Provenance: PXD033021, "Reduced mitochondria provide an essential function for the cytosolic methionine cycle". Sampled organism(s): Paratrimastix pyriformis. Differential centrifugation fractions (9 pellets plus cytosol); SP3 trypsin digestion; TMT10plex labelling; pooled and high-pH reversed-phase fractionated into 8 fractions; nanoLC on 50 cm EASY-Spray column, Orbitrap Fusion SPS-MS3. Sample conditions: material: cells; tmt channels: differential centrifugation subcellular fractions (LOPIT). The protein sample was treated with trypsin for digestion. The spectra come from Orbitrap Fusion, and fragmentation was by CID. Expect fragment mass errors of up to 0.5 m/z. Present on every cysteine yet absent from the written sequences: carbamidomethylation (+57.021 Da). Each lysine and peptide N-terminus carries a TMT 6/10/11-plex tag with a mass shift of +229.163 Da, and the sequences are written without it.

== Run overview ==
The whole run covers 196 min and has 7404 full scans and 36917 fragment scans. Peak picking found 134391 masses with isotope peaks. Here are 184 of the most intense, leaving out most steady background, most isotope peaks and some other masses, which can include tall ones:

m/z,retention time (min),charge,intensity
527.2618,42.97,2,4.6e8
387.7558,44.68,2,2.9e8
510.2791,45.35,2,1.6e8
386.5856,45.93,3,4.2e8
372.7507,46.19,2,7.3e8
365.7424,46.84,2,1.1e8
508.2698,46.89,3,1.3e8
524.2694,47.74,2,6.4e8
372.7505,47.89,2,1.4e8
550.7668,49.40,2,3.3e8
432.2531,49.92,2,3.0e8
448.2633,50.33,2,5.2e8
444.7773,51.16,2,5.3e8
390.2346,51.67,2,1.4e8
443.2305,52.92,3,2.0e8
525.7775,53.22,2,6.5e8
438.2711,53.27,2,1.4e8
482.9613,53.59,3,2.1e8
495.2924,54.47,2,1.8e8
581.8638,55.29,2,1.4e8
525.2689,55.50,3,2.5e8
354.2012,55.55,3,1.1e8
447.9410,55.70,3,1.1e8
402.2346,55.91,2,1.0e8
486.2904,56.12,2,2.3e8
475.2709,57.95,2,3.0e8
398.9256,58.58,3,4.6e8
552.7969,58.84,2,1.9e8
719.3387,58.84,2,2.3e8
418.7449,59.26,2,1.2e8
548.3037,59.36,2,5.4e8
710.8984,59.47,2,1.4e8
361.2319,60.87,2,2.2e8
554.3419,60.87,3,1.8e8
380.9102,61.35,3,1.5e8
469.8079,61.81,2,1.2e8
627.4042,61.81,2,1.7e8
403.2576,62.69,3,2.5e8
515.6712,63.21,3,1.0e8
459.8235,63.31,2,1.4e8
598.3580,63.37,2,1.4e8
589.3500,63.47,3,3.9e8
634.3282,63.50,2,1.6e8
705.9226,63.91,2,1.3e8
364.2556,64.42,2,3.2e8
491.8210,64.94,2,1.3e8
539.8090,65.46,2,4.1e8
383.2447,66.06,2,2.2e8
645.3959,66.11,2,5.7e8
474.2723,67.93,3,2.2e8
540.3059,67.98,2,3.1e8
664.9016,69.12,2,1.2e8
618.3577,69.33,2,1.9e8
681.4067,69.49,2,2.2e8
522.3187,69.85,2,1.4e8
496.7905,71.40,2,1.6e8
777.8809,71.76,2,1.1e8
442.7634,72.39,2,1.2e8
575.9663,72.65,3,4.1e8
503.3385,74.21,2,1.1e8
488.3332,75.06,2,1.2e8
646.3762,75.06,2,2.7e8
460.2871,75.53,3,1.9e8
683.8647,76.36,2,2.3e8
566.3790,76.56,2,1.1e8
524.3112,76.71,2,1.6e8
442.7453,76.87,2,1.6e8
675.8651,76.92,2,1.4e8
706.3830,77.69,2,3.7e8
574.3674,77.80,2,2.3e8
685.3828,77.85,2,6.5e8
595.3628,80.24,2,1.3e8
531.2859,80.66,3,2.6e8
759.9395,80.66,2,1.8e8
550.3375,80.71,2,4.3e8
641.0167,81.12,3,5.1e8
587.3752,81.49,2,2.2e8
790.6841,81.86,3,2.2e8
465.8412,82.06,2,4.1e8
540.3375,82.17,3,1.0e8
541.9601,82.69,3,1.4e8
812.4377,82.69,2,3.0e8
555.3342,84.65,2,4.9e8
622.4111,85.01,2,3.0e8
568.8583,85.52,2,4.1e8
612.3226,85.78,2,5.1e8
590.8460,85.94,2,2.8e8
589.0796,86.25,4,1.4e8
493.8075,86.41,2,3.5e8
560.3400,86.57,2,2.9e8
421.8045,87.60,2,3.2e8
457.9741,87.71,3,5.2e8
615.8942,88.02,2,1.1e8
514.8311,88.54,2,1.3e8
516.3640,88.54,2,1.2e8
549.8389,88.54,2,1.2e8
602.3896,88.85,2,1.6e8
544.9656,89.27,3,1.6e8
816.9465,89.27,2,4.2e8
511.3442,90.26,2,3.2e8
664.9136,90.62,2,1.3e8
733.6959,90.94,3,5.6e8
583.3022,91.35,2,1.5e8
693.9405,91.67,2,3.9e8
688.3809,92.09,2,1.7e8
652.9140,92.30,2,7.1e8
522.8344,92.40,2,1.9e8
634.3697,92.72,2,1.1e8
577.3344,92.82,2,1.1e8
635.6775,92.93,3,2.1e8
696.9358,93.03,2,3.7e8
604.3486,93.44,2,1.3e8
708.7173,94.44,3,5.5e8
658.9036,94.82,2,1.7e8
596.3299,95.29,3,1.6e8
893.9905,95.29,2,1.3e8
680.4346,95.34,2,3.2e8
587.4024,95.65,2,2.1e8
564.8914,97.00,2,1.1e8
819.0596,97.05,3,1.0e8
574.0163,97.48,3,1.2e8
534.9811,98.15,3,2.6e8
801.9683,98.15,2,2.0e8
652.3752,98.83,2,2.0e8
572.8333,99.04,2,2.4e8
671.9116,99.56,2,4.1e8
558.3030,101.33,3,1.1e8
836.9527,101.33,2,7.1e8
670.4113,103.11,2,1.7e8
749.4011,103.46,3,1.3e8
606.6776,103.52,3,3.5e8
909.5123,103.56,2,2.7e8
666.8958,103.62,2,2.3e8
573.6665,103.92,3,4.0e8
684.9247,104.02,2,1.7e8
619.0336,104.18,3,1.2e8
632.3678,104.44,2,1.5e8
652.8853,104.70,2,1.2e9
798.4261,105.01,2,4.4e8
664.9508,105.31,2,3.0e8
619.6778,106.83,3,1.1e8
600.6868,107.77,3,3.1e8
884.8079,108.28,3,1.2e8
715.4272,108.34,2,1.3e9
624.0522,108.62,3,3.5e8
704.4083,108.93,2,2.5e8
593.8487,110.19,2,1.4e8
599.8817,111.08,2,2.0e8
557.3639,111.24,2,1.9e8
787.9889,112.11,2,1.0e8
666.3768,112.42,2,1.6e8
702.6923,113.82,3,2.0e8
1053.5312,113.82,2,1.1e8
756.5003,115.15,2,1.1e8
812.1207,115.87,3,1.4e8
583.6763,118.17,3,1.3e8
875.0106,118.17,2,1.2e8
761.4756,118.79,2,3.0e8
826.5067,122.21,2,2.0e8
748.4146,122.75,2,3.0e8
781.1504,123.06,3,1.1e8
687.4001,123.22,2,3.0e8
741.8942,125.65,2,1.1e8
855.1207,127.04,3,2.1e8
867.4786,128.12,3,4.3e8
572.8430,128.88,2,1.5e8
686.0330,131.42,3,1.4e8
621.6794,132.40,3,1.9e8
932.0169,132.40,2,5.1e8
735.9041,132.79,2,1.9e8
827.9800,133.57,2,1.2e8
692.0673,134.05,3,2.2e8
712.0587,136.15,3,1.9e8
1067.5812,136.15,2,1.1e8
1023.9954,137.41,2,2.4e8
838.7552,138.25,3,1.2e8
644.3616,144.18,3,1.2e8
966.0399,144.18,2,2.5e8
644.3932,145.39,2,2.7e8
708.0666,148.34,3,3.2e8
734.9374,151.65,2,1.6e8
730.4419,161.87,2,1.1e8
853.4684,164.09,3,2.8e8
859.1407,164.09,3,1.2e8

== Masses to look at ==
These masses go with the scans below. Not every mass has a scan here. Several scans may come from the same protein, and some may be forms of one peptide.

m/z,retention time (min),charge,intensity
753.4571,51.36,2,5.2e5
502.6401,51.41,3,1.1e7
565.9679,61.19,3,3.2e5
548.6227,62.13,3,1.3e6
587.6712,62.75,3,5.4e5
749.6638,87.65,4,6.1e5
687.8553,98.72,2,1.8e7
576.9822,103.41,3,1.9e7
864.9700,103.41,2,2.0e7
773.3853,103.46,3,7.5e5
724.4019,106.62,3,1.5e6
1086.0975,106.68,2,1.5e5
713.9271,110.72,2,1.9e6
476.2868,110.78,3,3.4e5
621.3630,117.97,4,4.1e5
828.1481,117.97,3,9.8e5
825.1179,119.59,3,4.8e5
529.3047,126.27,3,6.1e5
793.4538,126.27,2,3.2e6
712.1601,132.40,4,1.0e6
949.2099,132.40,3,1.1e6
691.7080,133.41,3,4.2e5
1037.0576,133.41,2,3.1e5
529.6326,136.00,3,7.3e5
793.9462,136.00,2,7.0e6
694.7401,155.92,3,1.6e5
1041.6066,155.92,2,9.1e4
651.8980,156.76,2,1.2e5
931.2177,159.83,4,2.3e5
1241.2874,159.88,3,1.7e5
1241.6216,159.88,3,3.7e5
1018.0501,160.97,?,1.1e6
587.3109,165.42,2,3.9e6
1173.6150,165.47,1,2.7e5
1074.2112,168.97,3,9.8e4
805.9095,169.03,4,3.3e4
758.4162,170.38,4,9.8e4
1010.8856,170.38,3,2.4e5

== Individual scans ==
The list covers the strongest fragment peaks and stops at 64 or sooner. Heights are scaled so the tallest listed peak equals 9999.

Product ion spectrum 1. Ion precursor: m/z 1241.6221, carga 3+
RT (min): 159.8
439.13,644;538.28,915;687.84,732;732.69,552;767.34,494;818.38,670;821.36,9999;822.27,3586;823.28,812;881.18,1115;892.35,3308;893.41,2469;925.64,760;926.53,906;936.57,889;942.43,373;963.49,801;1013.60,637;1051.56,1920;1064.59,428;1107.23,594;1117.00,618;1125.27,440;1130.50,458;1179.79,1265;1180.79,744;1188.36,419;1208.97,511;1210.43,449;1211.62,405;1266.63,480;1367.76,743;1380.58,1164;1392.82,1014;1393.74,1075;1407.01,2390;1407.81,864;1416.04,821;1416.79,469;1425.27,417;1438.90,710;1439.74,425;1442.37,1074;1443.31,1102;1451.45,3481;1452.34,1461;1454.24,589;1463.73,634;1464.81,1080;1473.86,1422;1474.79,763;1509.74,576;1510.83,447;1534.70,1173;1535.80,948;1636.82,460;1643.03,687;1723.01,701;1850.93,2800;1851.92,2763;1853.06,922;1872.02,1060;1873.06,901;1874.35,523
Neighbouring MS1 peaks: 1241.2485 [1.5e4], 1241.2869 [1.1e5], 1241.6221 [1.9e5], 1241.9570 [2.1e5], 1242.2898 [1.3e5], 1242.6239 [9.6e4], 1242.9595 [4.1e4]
Sequence: DLAGNELADTYAATSGAPSTIFFDTAAPSVVYTR selected as M+1
Probability correct: 0.90
Protein: Outer membrane protein (PAPYR_5865, A0ABQ8UGU1)
Interpreted peaks: 821.36 = y7, 822.27 = y7 iso1, 1451.45 = b27++, 892.35 = y8, 1850.93 = b17, 1851.92 = b17 iso1, 1407.01 = b26-H2O++, 1473.86 = y13, 1179.79 = y11, 1534.70 = b13, 1380.58 = b25++, 1393.74 = b11 iso1, 1442.37 = b27-H2O++, 1872.02 = y17, 1392.82 = b11, 1535.80 = b13 iso1, 538.28 = y4, 1873.06 = y17 iso1, 936.57 = y17++, 1416.04 = b26++, 963.49 = y9, 1474.79 = y13 iso1, 925.64 = b7-NH3, 1180.79 = y11 iso1, 1723.01 = b15, 439.13 = y3, 1013.60 = b8, 1463.73 = b12, 1130.50 = y22++, 1125.27 = b21++, 1064.59 = y10, 942.43 = b7

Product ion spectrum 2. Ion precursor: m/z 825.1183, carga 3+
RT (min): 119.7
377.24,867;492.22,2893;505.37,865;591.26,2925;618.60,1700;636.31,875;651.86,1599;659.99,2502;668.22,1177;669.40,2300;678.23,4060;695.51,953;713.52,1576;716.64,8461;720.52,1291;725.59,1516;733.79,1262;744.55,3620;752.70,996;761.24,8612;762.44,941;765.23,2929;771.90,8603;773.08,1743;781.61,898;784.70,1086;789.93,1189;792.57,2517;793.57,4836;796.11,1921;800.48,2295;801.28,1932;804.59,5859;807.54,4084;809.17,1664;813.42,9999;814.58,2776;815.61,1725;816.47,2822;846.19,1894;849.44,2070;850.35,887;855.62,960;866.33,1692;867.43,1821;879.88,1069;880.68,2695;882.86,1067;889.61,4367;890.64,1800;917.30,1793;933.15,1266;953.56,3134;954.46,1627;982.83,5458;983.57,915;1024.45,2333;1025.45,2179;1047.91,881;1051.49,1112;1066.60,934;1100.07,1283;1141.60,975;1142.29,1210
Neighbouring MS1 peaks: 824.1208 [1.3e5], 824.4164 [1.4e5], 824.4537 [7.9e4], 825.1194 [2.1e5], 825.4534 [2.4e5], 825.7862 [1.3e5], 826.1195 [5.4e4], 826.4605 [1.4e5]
Sequence: TAPTLTPNPITLASTSSVDTTR
Probability correct: 0.99
Protein: Outer membrane protein (PAPYR_5865, A0ABQ8UGU1)
Interpreted peaks: 761.24 = b13++, 716.64 = b12-H2O++, 804.59 = b14++, 982.83 = b18-H2O++, 889.61 = b16-H2O++, 678.23 = y6, 953.56 = y9, 765.23 = y7, 591.26 = y5, 492.22 = y4, 1024.45 = y10, 866.33 = y8, 954.46 = y9 iso1, 713.52 = b5, 725.59 = b12++, 377.24 = y3

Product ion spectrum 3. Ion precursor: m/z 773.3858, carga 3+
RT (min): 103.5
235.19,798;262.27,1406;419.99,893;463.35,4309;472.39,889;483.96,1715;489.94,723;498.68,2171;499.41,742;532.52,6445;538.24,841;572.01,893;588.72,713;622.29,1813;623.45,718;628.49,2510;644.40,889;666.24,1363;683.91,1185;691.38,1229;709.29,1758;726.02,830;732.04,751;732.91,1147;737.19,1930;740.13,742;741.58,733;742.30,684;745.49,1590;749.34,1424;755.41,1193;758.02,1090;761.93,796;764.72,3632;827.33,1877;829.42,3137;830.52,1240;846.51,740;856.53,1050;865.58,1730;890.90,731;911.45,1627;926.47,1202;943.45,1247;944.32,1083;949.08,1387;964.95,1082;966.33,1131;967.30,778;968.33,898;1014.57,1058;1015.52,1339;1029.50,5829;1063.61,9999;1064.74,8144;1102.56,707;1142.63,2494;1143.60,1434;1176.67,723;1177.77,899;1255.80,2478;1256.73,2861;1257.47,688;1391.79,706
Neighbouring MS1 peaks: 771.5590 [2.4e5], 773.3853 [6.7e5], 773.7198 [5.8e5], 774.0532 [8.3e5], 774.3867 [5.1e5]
Sequence: TGAYSFSAQLPHYQFESR
Probability correct: 0.99
Protein: Nodal modulator 3 (PAPYR_3891, A0ABQ8UQM5)
Interpreted peaks: 1063.61 = y8, 1064.74 = y8 iso1, 532.52 = y8++, 829.42 = y6, 628.49 = b10++, 1142.63 = b9, 1255.80 = b10, 827.33 = b13++, 622.29 = b4, 709.29 = b5, 483.96 = y7++, 745.49 = b12++, 1143.60 = b9 iso1, 262.27 = y2, 666.24 = y5, 943.45 = b7, 830.52 = y6 iso1, 691.38 = b5-H2O, 966.33 = y16++ or y7, 964.95 = b15++, 1014.57 = b8, 856.53 = b6, 572.01 = b9++, 472.39 = b7++, 538.24 = y4, 732.04 = y12++, 890.90 = b14++, 1176.67 = y9, 623.45 = b4 iso1, 588.72 = y9++

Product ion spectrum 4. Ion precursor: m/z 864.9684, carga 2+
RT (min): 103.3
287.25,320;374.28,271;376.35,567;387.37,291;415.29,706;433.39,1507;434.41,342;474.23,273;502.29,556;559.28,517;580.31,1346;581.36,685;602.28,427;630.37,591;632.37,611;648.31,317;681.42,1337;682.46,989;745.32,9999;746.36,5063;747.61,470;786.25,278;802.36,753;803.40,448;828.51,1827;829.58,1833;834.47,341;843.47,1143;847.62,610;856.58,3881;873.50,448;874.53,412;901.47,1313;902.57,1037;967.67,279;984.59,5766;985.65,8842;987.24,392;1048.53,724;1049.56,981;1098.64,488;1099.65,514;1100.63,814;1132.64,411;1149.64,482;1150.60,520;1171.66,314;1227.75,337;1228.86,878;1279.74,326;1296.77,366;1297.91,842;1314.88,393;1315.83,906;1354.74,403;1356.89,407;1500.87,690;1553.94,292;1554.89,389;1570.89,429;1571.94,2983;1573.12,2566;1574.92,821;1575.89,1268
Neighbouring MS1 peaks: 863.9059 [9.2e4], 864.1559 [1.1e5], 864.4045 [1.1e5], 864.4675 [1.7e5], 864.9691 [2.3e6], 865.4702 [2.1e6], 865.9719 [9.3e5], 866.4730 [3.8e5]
Sequence: GQSGADGVFTFGK
Probability correct: 0.99
Protein: Nodal modulator 3 (PAPYR_3891, A0ABQ8UQM5)
Interpreted peaks: 745.32 = b6, 984.59 = y7, 746.36 = b6 iso1, 828.51 = y5, 433.39 = y2, 580.31 = y3, 681.42 = y4, 901.47 = b8, 802.36 = b7, 1048.53 = b9, 581.36 = y3 iso1, 630.37 = b5, 376.35 = y1, 502.29 = b3, 559.28 = b4, 1099.65 = y8, 1149.64 = b10, 803.40 = b7 iso1, 873.50 = a8, 602.28 = a5, 1132.64 = b10-NH3, 434.41 = y2 iso1, 1227.75 = y10, 1279.74 = b11-NH3, 287.25 = b1, 387.37 = a2, 474.23 = a3

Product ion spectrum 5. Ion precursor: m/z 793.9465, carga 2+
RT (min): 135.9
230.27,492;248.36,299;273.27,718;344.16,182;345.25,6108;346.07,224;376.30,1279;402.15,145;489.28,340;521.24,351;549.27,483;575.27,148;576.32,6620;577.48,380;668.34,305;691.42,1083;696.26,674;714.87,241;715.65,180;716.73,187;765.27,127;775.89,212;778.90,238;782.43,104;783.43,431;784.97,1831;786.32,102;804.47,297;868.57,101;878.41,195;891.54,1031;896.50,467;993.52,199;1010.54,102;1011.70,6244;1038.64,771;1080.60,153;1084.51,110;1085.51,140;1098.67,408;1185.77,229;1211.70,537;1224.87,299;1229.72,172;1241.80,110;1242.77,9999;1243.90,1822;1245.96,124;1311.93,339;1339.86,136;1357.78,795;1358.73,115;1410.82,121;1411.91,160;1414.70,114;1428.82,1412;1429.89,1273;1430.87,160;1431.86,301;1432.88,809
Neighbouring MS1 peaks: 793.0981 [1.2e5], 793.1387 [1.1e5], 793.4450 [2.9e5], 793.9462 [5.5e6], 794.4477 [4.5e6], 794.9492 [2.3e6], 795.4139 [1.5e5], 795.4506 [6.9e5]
Sequence: N(deam)GFFSIDSLK
Probability correct: 0.98
Protein: Nodal modulator 3 (PAPYR_3891, A0ABQ8UQM5)
Interpreted peaks: 1242.77 = y9, 576.32 = y3, 1011.70 = b7, 345.25 = b1, 784.97 = parent-H2O++, 1243.90 = y9 iso1, 376.30 = y1, 691.42 = y4, 891.54 = y6, 1038.64 = y7, 696.26 = b4, 1211.70 = b9, 549.27 = b3, 896.50 = b6, 783.43 = b5, 1098.67 = b8, 577.48 = y3 iso1, 521.24 = a3, 489.28 = y2, 668.34 = a4, 804.47 = y5, 1185.77 = y8, 993.52 = b7-H2O

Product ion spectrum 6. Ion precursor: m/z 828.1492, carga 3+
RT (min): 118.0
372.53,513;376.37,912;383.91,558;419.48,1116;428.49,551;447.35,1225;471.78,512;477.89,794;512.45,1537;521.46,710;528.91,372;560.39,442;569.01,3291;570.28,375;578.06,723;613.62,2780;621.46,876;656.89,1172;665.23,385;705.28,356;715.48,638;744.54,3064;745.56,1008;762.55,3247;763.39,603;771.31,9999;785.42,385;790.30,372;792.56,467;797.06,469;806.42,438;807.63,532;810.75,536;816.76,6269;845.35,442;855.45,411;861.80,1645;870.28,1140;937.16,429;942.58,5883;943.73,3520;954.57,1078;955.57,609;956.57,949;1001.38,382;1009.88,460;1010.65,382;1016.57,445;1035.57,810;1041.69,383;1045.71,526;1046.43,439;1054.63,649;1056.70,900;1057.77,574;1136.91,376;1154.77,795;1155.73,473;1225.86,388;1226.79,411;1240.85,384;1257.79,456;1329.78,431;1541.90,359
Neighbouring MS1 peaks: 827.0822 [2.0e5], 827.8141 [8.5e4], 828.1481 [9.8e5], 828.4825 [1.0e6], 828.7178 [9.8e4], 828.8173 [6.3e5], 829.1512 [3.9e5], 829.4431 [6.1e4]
Sequence: AAPTLTAVSIASNNPTPSLAK
Probability correct: 0.99
Protein: Outer membrane protein (PAPYR_5865, A0ABQ8UGU1)
Interpreted peaks: 771.31 = b14++, 942.58 = y7, 943.73 = y7 iso1, 569.01 = b10-H2O++, 744.54 = y5, 613.62 = b11++, 447.35 = y2, 656.89 = b12++, 870.28 = b16++, 954.57 = b8, 745.56 = y5 iso1, 376.37 = y1, 1056.70 = y8, 1154.77 = b10, 578.06 = b10++, 955.57 = b8 iso1, 1057.77 = y8 iso1, 1155.73 = b10 iso1, 1257.79 = y10, 560.39 = y3, 855.45 = b7, 1225.86 = b11, 1041.69 = b9, 570.28 = b4, 528.91 = y8++

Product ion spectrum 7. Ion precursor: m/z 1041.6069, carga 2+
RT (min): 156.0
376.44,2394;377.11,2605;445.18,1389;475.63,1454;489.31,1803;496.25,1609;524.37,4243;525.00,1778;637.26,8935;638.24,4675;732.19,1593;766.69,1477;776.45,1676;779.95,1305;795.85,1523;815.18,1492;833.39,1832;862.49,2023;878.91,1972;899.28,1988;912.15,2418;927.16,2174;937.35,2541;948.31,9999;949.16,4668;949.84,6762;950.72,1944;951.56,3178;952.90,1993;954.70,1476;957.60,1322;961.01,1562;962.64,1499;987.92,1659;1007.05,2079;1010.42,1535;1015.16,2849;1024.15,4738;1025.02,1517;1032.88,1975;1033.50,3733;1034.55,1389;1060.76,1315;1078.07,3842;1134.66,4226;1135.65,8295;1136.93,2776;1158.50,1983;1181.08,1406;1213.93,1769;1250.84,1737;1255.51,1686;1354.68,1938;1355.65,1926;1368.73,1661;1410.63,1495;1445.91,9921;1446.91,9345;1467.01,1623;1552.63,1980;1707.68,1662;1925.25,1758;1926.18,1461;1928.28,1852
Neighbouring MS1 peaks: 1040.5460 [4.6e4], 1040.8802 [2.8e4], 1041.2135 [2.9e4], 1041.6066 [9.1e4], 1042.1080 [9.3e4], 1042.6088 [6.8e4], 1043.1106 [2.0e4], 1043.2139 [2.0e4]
Sequence: FFLPVDTPGNYILK
Probability correct: 0.99
Protein: Nodal modulator 3 (PAPYR_3891, A0ABQ8UQM5)
Interpreted peaks: 948.31 = b6, 1445.91 = y11, 1446.91 = y11 iso1, 637.26 = b3, 638.24 = b3 iso1, 949.16 = b6 iso1, 524.37 = b2, 1134.66 = y8, 1033.50 = y7, 377.11 = b1, 376.44 = y1, 862.49 = y5-NH3, 1032.88 = parent-H2O++, 833.39 = b5, 489.31 = y2, 496.25 = a2, 1034.55 = y7 iso1, 779.95 = y12++

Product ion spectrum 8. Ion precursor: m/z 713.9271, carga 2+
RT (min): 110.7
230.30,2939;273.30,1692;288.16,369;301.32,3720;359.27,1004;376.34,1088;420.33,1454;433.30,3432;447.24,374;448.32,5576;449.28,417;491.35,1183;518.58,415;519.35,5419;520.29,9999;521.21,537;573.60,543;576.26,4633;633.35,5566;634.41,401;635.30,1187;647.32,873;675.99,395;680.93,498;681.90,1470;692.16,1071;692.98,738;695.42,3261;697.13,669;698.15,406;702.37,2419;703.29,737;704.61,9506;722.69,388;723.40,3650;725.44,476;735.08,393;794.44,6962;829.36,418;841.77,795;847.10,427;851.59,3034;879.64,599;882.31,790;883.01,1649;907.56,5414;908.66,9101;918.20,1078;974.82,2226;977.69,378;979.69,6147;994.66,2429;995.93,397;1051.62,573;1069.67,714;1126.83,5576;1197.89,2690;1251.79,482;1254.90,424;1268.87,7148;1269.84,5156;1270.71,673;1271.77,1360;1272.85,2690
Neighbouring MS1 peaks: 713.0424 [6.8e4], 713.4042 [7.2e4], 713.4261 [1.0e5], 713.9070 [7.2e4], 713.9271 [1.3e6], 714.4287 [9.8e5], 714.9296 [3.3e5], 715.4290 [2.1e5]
Sequence: AFAGFAISGK
Probability correct: 0.99
Protein: Nodal modulator 3 (PAPYR_3891, A0ABQ8UQM5)
Interpreted peaks: 520.29 = y3, 704.61 = y5, 908.66 = y7, 794.44 = b6, 979.69 = y8, 448.32 = b2, 1126.83 = y9, 633.35 = y4, 519.35 = b3, 907.56 = b7, 576.26 = b4, 301.32 = b1, 723.40 = b5, 433.30 = y2, 851.59 = y6, 994.66 = b8, 273.30 = a1, 420.33 = a2, 491.35 = a3, 376.34 = y1, 359.27 = y1-NH3, 879.64 = a7, 1051.62 = b9, 521.21 = y3 iso1, 449.28 = b2 iso1, 634.41 = y4 iso1

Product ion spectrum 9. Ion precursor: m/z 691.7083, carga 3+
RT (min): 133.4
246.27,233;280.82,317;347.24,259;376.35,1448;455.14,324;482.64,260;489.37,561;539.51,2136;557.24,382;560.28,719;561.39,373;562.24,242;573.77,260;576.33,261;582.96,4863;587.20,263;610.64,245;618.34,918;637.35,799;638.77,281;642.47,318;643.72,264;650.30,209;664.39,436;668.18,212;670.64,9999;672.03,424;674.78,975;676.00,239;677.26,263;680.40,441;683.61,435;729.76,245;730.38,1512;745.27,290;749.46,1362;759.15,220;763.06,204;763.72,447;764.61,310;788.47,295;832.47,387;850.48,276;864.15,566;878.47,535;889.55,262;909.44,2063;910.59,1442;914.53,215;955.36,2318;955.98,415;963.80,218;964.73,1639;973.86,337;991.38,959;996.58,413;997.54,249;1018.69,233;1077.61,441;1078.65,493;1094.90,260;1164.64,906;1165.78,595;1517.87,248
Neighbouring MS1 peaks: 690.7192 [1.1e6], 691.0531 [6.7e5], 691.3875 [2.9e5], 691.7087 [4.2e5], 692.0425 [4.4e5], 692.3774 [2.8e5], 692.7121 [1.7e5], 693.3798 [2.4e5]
Sequence: AGGATVYDISPPSAPITVQ
Probability correct: 0.90
Protein: Nodal modulator 3 (PAPYR_3891, A0ABQ8UQM5)
Interpreted peaks: 670.64 = b12-H2O++, 582.96 = b10++, 955.36 = b18-H2O++, 539.51 = b9++, 909.44 = y9, 910.59 = y9 iso1, 1164.64 = b10, 1165.78 = b10 iso1, 864.15 = b16++, 1077.61 = b9, 996.58 = y10, 557.24 = y5, 347.24 = y3, 997.54 = y10 iso1, 246.27 = y2, 759.15 = b14++, 914.53 = b17++

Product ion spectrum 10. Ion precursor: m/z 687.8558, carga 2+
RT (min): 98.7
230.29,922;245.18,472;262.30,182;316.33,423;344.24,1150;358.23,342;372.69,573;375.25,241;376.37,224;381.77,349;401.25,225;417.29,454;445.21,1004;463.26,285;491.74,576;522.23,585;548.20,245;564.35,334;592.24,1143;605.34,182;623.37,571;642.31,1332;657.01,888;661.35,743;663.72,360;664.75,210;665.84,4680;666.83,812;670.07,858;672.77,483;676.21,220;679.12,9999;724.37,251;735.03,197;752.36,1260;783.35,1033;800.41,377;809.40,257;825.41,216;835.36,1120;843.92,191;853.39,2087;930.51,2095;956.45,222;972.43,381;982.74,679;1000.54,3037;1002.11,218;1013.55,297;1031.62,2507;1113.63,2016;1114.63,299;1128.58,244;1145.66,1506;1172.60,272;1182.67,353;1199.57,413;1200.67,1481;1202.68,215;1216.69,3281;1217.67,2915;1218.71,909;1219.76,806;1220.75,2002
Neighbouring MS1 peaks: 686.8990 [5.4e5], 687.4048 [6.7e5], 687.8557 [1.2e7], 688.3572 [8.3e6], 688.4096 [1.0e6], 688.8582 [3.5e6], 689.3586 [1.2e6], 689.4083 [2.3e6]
Sequence: NTFCTFLSR
Probability correct: 0.99
Protein: Nodal modulator 3 (PAPYR_3891, A0ABQ8UQM5)
Interpreted peaks: 679.12 = parent-H2O++, 1000.54 = b6, 1031.62 = y8, 930.51 = y7, 853.39 = b5, 1113.63 = b7, 1200.67 = b8, 752.36 = b4, 344.24 = b1, 592.24 = b3, 835.36 = b5-H2O, 783.35 = y6, 445.21 = b2, 522.23 = y4, 623.37 = y5, 245.18 = y2-NH3, 417.29 = a2, 316.33 = a1, 1182.67 = b8-H2O, 358.23 = y3-NH3, 564.35 = a3, 1114.63 = b7 iso1, 1013.55 = y8-H2O, 1172.60 = a8, 724.37 = a4, 375.25 = y3, 825.41 = a5, 262.30 = y2, 605.34 = y5-H2O

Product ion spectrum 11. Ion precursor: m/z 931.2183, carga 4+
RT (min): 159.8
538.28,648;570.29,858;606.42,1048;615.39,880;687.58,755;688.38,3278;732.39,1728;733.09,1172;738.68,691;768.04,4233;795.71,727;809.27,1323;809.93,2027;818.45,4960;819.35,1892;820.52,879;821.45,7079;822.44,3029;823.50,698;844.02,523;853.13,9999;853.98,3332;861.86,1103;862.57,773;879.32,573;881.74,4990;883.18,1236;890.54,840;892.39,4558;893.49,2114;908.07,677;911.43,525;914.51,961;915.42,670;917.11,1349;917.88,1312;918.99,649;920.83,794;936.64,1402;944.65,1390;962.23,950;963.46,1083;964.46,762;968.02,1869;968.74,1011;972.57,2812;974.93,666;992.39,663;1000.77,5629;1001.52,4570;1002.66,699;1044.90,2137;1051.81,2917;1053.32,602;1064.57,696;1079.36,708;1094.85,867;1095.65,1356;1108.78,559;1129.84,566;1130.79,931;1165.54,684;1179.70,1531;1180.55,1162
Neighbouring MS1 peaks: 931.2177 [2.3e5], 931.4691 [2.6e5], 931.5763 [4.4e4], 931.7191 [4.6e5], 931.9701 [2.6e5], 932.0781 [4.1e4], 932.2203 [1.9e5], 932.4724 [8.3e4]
Sequence: DLAGNELADTYAATSGAPSTIFFDTAAPSVVYTR
Probability correct: 0.90
Protein: Outer membrane protein (PAPYR_5865, A0ABQ8UGU1)
Interpreted peaks: 821.45 = y7, 1000.77 = y19++, 892.39 = y8, 768.04 = b13++, 822.44 = y7 iso1, 893.49 = y8 iso1, 1179.70 = y11, 936.64 = y17++, 917.11 = b17-H2O++, 1180.55 = y11 iso1, 963.46 = y9, 914.51 = a7, 1094.85 = y21++, 964.46 = y9 iso1, 1064.57 = y10, 1165.54 = y23++, 538.28 = y4

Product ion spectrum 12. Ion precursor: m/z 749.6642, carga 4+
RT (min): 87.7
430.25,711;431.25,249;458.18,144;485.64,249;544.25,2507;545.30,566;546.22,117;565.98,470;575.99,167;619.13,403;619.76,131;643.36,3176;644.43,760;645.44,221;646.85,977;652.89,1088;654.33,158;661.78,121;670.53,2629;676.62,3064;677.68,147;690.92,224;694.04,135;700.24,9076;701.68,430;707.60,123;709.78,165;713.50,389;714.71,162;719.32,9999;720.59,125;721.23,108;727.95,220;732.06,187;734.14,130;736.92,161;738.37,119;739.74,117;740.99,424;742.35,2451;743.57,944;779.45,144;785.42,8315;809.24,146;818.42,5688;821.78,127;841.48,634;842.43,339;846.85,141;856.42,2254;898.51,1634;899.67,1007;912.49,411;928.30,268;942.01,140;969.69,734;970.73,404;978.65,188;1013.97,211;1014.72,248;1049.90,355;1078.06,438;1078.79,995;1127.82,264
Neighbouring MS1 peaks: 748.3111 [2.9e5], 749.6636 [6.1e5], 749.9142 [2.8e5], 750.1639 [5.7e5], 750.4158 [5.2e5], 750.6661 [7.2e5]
Sequence: GTHTFKPQVAAEETAAGVVVNPASR
Probability correct: 0.99
Protein: Nodal modulator 3 (PAPYR_3891, A0ABQ8UQM5)
Interpreted peaks: 719.32 = b17+++, 700.24 = y14++ or b16+++, 785.42 = b19+++, 818.42 = b20+++, 643.36 = y6, 676.62 = b15+++, 544.25 = y5, 742.35 = y7, 856.42 = b21+++, 898.51 = y9, 652.89 = b14+++, 899.67 = y9 iso1, 644.43 = y6 iso1, 430.25 = y4, 841.48 = y8, 545.30 = y5 iso1, 565.98 = b6++, 1078.06 = b17++, 842.43 = y8 iso1, 1127.82 = b18++, 431.25 = y4 iso1, 727.95 = b9++, 1013.97 = b15++

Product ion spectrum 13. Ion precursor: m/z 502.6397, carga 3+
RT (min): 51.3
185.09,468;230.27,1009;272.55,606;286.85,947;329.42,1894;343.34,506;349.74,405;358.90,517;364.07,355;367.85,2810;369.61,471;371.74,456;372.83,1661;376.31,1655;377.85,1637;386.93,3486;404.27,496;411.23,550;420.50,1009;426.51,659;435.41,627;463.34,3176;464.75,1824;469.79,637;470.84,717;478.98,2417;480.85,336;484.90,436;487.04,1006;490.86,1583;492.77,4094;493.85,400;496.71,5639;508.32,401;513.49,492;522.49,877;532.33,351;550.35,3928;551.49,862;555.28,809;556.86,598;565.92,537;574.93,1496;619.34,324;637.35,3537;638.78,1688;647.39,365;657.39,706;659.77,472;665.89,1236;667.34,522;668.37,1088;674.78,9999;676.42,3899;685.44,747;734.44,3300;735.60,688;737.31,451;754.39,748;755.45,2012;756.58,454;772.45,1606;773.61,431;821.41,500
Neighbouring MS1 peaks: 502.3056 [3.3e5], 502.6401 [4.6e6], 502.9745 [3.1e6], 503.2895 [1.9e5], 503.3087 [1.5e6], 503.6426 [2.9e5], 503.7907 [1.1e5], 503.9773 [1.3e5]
Sequence: RVSISPSSSK
Probability correct: 0.99
Protein: Nodal modulator 3 (PAPYR_3891, A0ABQ8UQM5)
Interpreted peaks: 496.71 = parent-H2O+++, 550.35 = y3, 637.35 = y4, 386.93 = b5++, 734.44 = y5, 463.34 = y2, 367.85 = y5++, 478.98 = b7++, 755.45 = b5-NH3, 376.31 = y1, 377.85 = b5-H2O++, 772.45 = b5, 668.37 = b4-NH3, 286.85 = b3++, 522.49 = b8++, 551.49 = y3 iso1, 555.28 = b3-NH3, 685.44 = b4, 735.60 = y5 iso1, 435.41 = b6++, 411.23 = y6++, 565.92 = b9++, 821.41 = y6, 756.58 = b5-NH3 iso1, 773.61 = b5 iso1, 532.33 = y3-H2O, 619.34 = y4-H2O

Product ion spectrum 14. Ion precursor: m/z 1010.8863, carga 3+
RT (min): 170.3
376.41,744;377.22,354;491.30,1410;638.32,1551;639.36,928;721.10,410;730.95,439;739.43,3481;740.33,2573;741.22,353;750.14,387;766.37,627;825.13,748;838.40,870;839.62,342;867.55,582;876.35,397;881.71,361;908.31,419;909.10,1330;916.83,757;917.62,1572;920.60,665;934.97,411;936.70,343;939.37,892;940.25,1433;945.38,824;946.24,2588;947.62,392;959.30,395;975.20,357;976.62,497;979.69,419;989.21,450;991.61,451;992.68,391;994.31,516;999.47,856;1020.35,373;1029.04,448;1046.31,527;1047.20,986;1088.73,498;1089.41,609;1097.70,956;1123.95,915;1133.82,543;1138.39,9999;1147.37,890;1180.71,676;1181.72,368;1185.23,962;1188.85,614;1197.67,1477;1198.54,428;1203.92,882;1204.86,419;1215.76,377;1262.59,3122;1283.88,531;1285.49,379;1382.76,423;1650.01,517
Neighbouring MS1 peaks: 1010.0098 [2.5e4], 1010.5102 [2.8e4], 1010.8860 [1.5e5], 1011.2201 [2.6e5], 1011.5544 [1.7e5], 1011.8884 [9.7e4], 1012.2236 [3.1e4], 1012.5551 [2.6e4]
Sequence: GYDLAGNVLASTSAVTTGLATVTFDK
Probability correct: 0.90
Protein: Outer membrane protein (PAPYR_5865, A0ABQ8UGU1)
Interpreted peaks: 739.43 = y4, 638.32 = y3, 491.30 = y2, 1123.95 = y8, 939.37 = y6, 838.40 = y5, 945.38 = b18-H2O++, 825.13 = b15++, 376.41 = y1, 1180.71 = y9, 920.60 = b7, 766.37 = b14-H2O++, 730.95 = b13-H2O++, 1382.76 = y11, 1181.72 = y9 iso1

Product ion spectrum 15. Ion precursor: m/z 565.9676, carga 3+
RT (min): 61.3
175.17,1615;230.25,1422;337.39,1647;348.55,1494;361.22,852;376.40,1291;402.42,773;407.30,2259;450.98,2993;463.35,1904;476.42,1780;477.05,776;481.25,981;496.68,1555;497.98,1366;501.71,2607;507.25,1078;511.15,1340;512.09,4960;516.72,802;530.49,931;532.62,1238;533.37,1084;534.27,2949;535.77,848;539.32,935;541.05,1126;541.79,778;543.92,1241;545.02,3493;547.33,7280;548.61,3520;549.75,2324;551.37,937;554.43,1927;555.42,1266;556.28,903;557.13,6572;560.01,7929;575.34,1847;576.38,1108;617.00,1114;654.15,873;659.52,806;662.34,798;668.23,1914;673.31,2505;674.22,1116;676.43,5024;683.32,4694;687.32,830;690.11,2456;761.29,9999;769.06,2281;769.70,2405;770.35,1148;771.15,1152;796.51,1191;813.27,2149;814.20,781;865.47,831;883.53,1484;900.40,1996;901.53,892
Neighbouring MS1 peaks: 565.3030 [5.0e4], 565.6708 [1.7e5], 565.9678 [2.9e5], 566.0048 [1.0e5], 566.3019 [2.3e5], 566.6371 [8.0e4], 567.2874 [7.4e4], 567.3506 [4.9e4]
Sequence: ATPAILSHEGEADR
Probability correct: 0.99
Protein: Nodal modulator 3 (PAPYR_3891, A0ABQ8UQM5)
Interpreted peaks: 761.29 = b13++, 560.01 = parent-H2O+++, 547.33 = y5, 676.43 = y6, 683.32 = b5, 450.98 = y8++, 407.30 = y7++, 813.27 = y7, 900.40 = y8, 575.34 = b9++, 175.17 = y1, 883.53 = b7, 511.15 = b8++, 796.51 = b6, 507.25 = y9++, 481.25 = b3-H2O, 901.53 = y8 iso1, 361.22 = y3, 814.20 = y7 iso1, 402.42 = b2

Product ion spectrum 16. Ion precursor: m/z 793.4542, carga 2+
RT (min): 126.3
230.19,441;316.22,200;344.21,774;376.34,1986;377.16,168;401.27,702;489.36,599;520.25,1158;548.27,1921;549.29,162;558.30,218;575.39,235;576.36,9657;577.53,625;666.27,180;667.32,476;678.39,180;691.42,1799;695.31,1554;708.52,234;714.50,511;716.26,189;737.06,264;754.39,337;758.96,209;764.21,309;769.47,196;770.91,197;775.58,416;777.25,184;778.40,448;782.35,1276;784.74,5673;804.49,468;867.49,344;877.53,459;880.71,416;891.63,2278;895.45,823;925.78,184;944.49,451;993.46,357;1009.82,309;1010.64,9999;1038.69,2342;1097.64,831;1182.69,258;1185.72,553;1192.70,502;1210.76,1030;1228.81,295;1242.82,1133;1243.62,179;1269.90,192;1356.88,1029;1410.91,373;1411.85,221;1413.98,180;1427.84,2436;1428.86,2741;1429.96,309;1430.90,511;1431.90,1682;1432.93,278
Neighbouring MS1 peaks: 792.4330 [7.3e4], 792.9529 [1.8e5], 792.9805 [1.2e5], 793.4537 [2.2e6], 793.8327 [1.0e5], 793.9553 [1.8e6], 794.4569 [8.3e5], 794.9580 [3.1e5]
Compared with scan 5, this peptide measures about 0.98 Da lighter. Shared peaks include that scan's y2, y3, y4, y5, y6, y7, y8 and y9.
Sequence: NGFFSIDSLK
Probability correct: 0.99
Protein: Nodal modulator 3 (PAPYR_3891, A0ABQ8UQM5)
Interpreted peaks: 1010.64 = b7, 576.36 = y3, 784.74 = parent-H2O++, 1038.69 = y7, 891.63 = y6, 376.34 = y1, 548.27 = b3, 691.42 = y4, 695.31 = b4, 782.35 = b5, 520.25 = a3, 1242.82 = y9, 1210.76 = b9, 1097.64 = b8, 895.45 = b6, 344.21 = b1, 401.27 = b2, 577.53 = y3 iso1, 489.36 = y2, 1185.72 = y8, 1192.70 = b9-H2O, 667.32 = a4, 804.49 = y5, 877.53 = b6-H2O, 993.46 = b7-NH3, 867.49 = a6, 754.39 = a5, 1182.69 = a9, 558.30 = y3-H2O, 316.22 = a1, 678.39 = b4-NH3, 377.16 = y1 iso1, 549.29 = b3 iso1

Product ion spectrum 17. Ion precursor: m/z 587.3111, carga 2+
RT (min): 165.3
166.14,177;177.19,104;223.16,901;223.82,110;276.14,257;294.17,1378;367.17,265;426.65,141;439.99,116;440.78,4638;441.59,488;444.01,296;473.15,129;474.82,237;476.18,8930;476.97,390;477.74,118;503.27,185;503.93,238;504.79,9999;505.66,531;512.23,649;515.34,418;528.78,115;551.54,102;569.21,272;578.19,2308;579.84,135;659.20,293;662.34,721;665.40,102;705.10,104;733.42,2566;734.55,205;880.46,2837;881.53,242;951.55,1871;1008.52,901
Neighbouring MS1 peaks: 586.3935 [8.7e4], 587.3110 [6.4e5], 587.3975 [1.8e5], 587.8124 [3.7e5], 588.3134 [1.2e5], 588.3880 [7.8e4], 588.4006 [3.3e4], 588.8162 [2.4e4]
Sequence: DVAFAFAGF
Probability correct: 0.99
Protein: Nodal modulator 3 (PAPYR_3891, A0ABQ8UQM5)
Interpreted peaks: 880.46 = b6, 733.42 = b5, 578.19 = parent-H2O++, 951.55 = b7, 294.17 = y3, 223.16 = y2, 1008.52 = b8, 662.34 = b4, 512.23 = y5, 515.34 = b3, 444.01 = b2, 659.20 = y6, 276.14 = y3-H2O, 881.53 = b6 iso1, 734.55 = b5 iso1, 166.14 = y1

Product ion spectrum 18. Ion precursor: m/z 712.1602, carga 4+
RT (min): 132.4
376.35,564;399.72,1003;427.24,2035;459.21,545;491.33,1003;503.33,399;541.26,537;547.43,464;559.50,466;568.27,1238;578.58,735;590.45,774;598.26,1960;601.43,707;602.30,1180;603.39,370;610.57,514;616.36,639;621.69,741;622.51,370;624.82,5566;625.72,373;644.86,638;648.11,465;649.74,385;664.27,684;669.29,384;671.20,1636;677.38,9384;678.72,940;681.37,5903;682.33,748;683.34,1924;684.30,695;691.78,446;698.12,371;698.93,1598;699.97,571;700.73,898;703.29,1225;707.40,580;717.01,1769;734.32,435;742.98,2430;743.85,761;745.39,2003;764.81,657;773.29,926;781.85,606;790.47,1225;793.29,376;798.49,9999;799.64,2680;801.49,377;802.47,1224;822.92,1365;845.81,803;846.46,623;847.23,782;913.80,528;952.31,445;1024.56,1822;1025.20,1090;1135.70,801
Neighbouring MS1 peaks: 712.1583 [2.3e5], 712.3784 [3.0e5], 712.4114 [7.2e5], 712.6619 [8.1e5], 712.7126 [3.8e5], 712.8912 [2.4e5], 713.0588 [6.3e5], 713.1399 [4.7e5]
Sequence: VAFTAATEDLLAGNSKPVVTIGGR
Probability correct: 0.99
Protein: Outer membrane protein (PAPYR_5865, A0ABQ8UGU1)
Interpreted peaks: 798.49 = y8, 681.37 = b11++, 624.82 = b10++, 742.98 = y13++, 745.39 = b13++, 683.34 = y7-H2O, 1024.56 = b16++, 717.01 = b12++, 790.47 = b6, 802.47 = b14++, 602.30 = y6, 399.72 = y8++, 845.81 = b15++, 1135.70 = b9, 684.30 = y7-H2O iso1, 707.40 = y12++, 913.80 = y16++, 547.43 = b3, 503.33 = y5, 603.39 = y6 iso1

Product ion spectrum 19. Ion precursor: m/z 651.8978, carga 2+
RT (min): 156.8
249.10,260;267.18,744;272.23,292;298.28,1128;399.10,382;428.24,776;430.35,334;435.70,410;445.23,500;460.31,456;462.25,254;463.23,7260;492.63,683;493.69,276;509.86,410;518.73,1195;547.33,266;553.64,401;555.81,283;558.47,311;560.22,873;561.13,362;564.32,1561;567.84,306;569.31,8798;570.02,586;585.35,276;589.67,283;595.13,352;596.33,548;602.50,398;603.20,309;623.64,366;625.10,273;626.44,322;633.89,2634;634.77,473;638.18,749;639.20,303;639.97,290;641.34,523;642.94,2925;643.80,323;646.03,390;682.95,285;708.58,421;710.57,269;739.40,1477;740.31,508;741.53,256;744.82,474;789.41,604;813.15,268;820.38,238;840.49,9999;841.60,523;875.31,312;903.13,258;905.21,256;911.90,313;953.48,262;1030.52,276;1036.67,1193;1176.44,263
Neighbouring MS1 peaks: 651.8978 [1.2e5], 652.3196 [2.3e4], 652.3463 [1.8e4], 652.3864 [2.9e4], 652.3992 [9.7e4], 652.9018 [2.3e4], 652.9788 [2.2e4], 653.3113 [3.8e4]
Sequence: VVPTLTPVTF
Probability correct: 0.99
Protein: Outer membrane protein (PAPYR_5865, A0ABQ8UGU1)
Interpreted peaks: 840.49 = b6, 463.23 = y4, 642.94 = parent-H2O++, 564.32 = y5, 739.40 = b5, 1036.67 = b8, 428.24 = b2, 267.18 = y2, 841.60 = b6 iso1, 740.31 = b5 iso1, 445.23 = y4-H2O, 626.44 = b4, 249.10 = y2-H2O

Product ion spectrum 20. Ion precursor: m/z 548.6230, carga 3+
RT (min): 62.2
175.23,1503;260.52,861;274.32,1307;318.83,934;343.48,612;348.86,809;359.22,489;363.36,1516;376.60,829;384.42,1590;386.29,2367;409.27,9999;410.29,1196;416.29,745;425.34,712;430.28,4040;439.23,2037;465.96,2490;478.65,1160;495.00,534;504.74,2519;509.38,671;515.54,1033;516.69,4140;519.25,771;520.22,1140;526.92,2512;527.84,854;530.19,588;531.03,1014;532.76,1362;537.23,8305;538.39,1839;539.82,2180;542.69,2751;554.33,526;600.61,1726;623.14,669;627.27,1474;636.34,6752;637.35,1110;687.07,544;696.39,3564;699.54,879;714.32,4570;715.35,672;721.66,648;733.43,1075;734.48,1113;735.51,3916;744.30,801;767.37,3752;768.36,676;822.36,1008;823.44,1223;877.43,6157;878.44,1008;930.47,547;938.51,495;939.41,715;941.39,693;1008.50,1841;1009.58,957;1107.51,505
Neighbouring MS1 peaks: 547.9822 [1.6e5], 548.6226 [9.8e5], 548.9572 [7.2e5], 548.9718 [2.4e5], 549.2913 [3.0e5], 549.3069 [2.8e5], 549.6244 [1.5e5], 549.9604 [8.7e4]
Sequence: GVPSGSYMVQPHR
Probability correct: 0.99
Protein: Nodal modulator 3 (PAPYR_3891, A0ABQ8UQM5)
Interpreted peaks: 409.27 = y3, 537.23 = y4, 636.34 = y5, 877.43 = b7, 714.32 = b6, 430.28 = b7-H2O++, 735.51 = b12++, 767.37 = y6, 696.39 = b6-H2O, 542.69 = parent-H2O+++, 504.74 = b8++, 465.96 = y7++, 386.29 = b2, 439.23 = b7++, 1008.50 = b8, 538.39 = y4 iso1, 384.42 = y6++, 175.23 = y1, 627.27 = b5, 410.29 = y3 iso1, 520.22 = y4-NH3, 637.35 = y5 iso1, 878.44 = b7 iso1, 1009.58 = b8 iso1, 318.83 = y5++, 348.86 = b6-H2O++, 519.25 = y4-H2O, 768.36 = y6 iso1, 715.35 = b6 iso1, 509.38 = y8++, 930.47 = y7, 554.33 = b9++, 1107.51 = b9

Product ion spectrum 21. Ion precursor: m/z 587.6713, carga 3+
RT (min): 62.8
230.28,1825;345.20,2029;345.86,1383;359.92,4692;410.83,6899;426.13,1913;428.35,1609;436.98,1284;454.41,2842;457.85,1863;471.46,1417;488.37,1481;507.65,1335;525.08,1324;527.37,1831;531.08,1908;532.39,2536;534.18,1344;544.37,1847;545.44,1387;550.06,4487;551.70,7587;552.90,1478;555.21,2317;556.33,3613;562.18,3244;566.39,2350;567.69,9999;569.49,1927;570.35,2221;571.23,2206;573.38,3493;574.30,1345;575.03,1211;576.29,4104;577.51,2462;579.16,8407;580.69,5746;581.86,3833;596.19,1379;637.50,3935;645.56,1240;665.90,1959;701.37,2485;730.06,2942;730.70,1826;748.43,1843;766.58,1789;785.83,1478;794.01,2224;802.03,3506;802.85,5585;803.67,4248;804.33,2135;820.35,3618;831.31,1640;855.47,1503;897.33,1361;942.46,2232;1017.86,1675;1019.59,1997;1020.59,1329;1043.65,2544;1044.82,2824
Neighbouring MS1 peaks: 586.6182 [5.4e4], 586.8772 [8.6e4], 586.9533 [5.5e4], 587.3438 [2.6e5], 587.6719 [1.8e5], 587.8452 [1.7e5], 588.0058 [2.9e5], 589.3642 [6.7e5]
Sequence: GSTSRPVVFIGQQR
Probability correct: 0.85
Protein: Outer membrane protein (PAPYR_5865, A0ABQ8UGU1)
Interpreted peaks: 580.69 = b9++, 359.92 = b5++, 637.50 = b10++, 562.18 = b4, 730.06 = b12++, 1043.65 = y9, 701.37 = b5-NH3, 794.01 = b13++, 665.90 = b11++, 457.85 = b7++, 544.37 = b4-H2O, 748.43 = y6, 488.37 = y4, 507.65 = b8++

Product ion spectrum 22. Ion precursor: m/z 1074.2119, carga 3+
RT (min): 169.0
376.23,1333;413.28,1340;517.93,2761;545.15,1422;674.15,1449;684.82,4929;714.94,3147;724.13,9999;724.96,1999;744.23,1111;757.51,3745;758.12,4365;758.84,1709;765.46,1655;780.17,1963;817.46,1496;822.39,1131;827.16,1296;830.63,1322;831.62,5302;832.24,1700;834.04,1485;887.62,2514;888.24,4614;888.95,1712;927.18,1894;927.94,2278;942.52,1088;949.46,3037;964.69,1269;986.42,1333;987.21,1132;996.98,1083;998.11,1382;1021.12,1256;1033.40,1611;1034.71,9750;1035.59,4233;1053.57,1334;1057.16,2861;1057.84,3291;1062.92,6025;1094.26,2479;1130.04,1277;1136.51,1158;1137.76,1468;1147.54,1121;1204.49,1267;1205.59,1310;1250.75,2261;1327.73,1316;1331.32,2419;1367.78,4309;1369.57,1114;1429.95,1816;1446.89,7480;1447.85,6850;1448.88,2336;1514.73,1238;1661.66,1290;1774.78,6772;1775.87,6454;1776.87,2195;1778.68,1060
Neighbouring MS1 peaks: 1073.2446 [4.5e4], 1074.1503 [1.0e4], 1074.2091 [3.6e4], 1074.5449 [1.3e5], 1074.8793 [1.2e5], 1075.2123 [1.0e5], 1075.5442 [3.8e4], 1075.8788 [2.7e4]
Sequence: ESVECDPTGYFFLPVDTPGN(deam)YILK
Probability correct: 0.95
Protein: Nodal modulator 3 (PAPYR_3891, A0ABQ8UQM5)
Interpreted peaks: 724.13 = y11++, 1034.71 = y7, 1446.89 = y11, 1447.85 = y11 iso1, 1774.78 = b13, 1775.87 = b13 iso1, 831.62 = b12++, 888.24 = b13++, 758.12 = b11++, 1367.78 = b10, 1035.59 = y7 iso1, 949.46 = b6, 517.93 = y7++, 1094.26 = b17++, 1250.75 = y9, 765.46 = y4, 376.23 = y1, 986.42 = b15++, 1661.66 = b12, 1204.49 = b9, 1514.73 = b11, 1136.51 = y18++, 822.39 = b12-H2O++, 1147.54 = b8

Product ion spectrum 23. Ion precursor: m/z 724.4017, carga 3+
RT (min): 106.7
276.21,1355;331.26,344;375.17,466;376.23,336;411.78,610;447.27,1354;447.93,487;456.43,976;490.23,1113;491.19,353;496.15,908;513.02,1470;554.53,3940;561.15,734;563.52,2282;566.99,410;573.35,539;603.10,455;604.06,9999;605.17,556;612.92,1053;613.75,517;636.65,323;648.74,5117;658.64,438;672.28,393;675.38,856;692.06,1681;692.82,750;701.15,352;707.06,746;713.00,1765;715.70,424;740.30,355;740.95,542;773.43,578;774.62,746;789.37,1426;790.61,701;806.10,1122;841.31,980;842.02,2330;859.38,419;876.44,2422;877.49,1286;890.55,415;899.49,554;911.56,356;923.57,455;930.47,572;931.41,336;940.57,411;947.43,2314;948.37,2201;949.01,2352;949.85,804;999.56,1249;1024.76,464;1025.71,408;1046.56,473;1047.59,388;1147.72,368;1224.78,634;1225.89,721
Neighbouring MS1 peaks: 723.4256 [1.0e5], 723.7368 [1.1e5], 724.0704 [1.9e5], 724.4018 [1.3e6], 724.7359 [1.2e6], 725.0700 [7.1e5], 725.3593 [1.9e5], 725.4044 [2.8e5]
Sequence: TPPTITAITVASNNADVTR
Probability correct: 0.99
Protein: Outer membrane protein (PAPYR_5865, A0ABQ8UGU1)
Interpreted peaks: 604.06 = b10-H2O++, 648.74 = b11++, 554.53 = b9-H2O++, 876.44 = y8, 949.01 = b17++, 947.43 = y9, 563.52 = b9++, 692.06 = b12++, 513.02 = b8++, 789.37 = y7, 276.21 = y2, 877.49 = y8 iso1, 806.10 = b14++, 490.23 = y4, 612.92 = b10++, 841.31 = b15++, 456.43 = b7++, 675.38 = y6, 1224.78 = b10, 773.43 = y15++, 930.47 = y9-NH3, 1046.56 = y10, 375.17 = y3, 1024.76 = b8, 859.38 = y8-NH3, 1047.59 = y10 iso1, 1147.72 = y11, 911.56 = b7, 491.19 = y4 iso1, 331.26 = b1, 931.41 = y9-NH3 iso1

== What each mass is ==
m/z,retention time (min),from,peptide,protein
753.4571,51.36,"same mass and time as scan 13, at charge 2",RVSISPSSSK,Nodal modulator 3 (A0ABQ8UQM5)
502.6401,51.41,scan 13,RVSISPSSSK,Nodal modulator 3 (A0ABQ8UQM5)
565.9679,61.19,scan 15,ATPAILSHEGEADR,Nodal modulator 3 (A0ABQ8UQM5)
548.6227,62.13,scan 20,GVPSGSYMVQPHR,Nodal modulator 3 (A0ABQ8UQM5)
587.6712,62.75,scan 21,GSTSRPVVFIGQQR,Outer membrane protein (A0ABQ8UGU1)
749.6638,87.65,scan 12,GTHTFKPQVAAEETAAGVVVNPASR,Nodal modulator 3 (A0ABQ8UQM5)
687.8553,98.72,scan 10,NTFCTFLSR,Nodal modulator 3 (A0ABQ8UQM5)
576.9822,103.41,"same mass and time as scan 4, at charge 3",GQSGADGVFTFGK,Nodal modulator 3 (A0ABQ8UQM5)
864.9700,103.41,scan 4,GQSGADGVFTFGK,Nodal modulator 3 (A0ABQ8UQM5)
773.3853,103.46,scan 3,TGAYSFSAQLPHYQFESR,Nodal modulator 3 (A0ABQ8UQM5)
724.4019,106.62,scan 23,TPPTITAITVASNNADVTR,Outer membrane protein (A0ABQ8UGU1)
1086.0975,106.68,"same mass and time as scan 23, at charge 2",TPPTITAITVASNNADVTR,Outer membrane protein (A0ABQ8UGU1)
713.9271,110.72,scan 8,AFAGFAISGK,Nodal modulator 3 (A0ABQ8UQM5)
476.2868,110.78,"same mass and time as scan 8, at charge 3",AFAGFAISGK,Nodal modulator 3 (A0ABQ8UQM5)
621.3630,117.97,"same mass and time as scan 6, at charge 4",AAPTLTAVSIASNNPTPSLAK,Outer membrane protein (A0ABQ8UGU1)
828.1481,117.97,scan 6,AAPTLTAVSIASNNPTPSLAK,Outer membrane protein (A0ABQ8UGU1)
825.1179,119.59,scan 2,TAPTLTPNPITLASTSSVDTTR,Outer membrane protein (A0ABQ8UGU1)
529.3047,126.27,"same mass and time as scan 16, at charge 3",NGFFSIDSLK,Nodal modulator 3 (A0ABQ8UQM5)
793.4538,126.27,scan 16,NGFFSIDSLK,Nodal modulator 3 (A0ABQ8UQM5)
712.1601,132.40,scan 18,VAFTAATEDLLAGNSKPVVTIGGR,Outer membrane protein (A0ABQ8UGU1)
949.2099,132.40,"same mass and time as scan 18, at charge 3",VAFTAATEDLLAGNSKPVVTIGGR,Outer membrane protein (A0ABQ8UGU1)
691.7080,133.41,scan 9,AGGATVYDISPPSAPITVQ,Nodal modulator 3 (A0ABQ8UQM5)
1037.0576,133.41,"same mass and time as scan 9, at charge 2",AGGATVYDISPPSAPITVQ,Nodal modulator 3 (A0ABQ8UQM5)
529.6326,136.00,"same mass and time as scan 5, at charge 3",N(deam)GFFSIDSLK,Nodal modulator 3 (A0ABQ8UQM5)
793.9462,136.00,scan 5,N(deam)GFFSIDSLK,Nodal modulator 3 (A0ABQ8UQM5)
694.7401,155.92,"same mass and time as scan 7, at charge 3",FFLPVDTPGNYILK,Nodal modulator 3 (A0ABQ8UQM5)
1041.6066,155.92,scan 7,FFLPVDTPGNYILK,Nodal modulator 3 (A0ABQ8UQM5)
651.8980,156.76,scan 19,VVPTLTPVTF,Outer membrane protein (A0ABQ8UGU1)
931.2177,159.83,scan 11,DLAGNELADTYAATSGAPSTIFFDTAAPSVVYTR,Outer membrane protein (A0ABQ8UGU1)
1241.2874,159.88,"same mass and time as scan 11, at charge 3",DLAGNELADTYAATSGAPSTIFFDTAAPSVVYTR,Outer membrane protein (A0ABQ8UGU1)
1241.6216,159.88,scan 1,DLAGNELADTYAATSGAPSTIFFDTAAPSVVYTR selected as M+1,Outer membrane protein (A0ABQ8UGU1)
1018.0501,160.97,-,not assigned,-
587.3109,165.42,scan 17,DVAFAFAGF,Nodal modulator 3 (A0ABQ8UQM5)
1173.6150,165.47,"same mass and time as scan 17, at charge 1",DVAFAFAGF,Nodal modulator 3 (A0ABQ8UQM5)
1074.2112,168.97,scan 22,ESVECDPTGYFFLPVDTPGN(deam)YILK,Nodal modulator 3 (A0ABQ8UQM5)
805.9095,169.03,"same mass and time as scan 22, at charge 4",ESVECDPTGYFFLPVDTPGN(deam)YILK,Nodal modulator 3 (A0ABQ8UQM5)
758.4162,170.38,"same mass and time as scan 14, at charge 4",GYDLAGNVLASTSAVTTGLATVTFDK,Outer membrane protein (A0ABQ8UGU1)
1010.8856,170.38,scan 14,GYDLAGNVLASTSAVTTGLATVTFDK,Outer membrane protein (A0ABQ8UGU1)

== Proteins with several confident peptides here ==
- Scans 1, 2, 6, 11, 14, 18, 19, 21 and 23: 8 peptides of Outer membrane protein (PAPYR_5865, A0ABQ8UGU1). These scans cover residues 8488-8535, 9197-9210, 11081-11104, 11385-11405, 11496-11505, 12479-12497 and 13444-13477 of its 14486 residues.
- Scans 3, 4, 5, 7, 8, 9, 10, 12, 13, 15, 16, 17, 20 and 22: 13 peptides of Nodal modulator 3 (PAPYR_3891, A0ABQ8UQM5). These scans cover residues 69-92, 119-132, 160-172, 274-305, 351-388, 431-464 and 574-587 of its 1213 residues.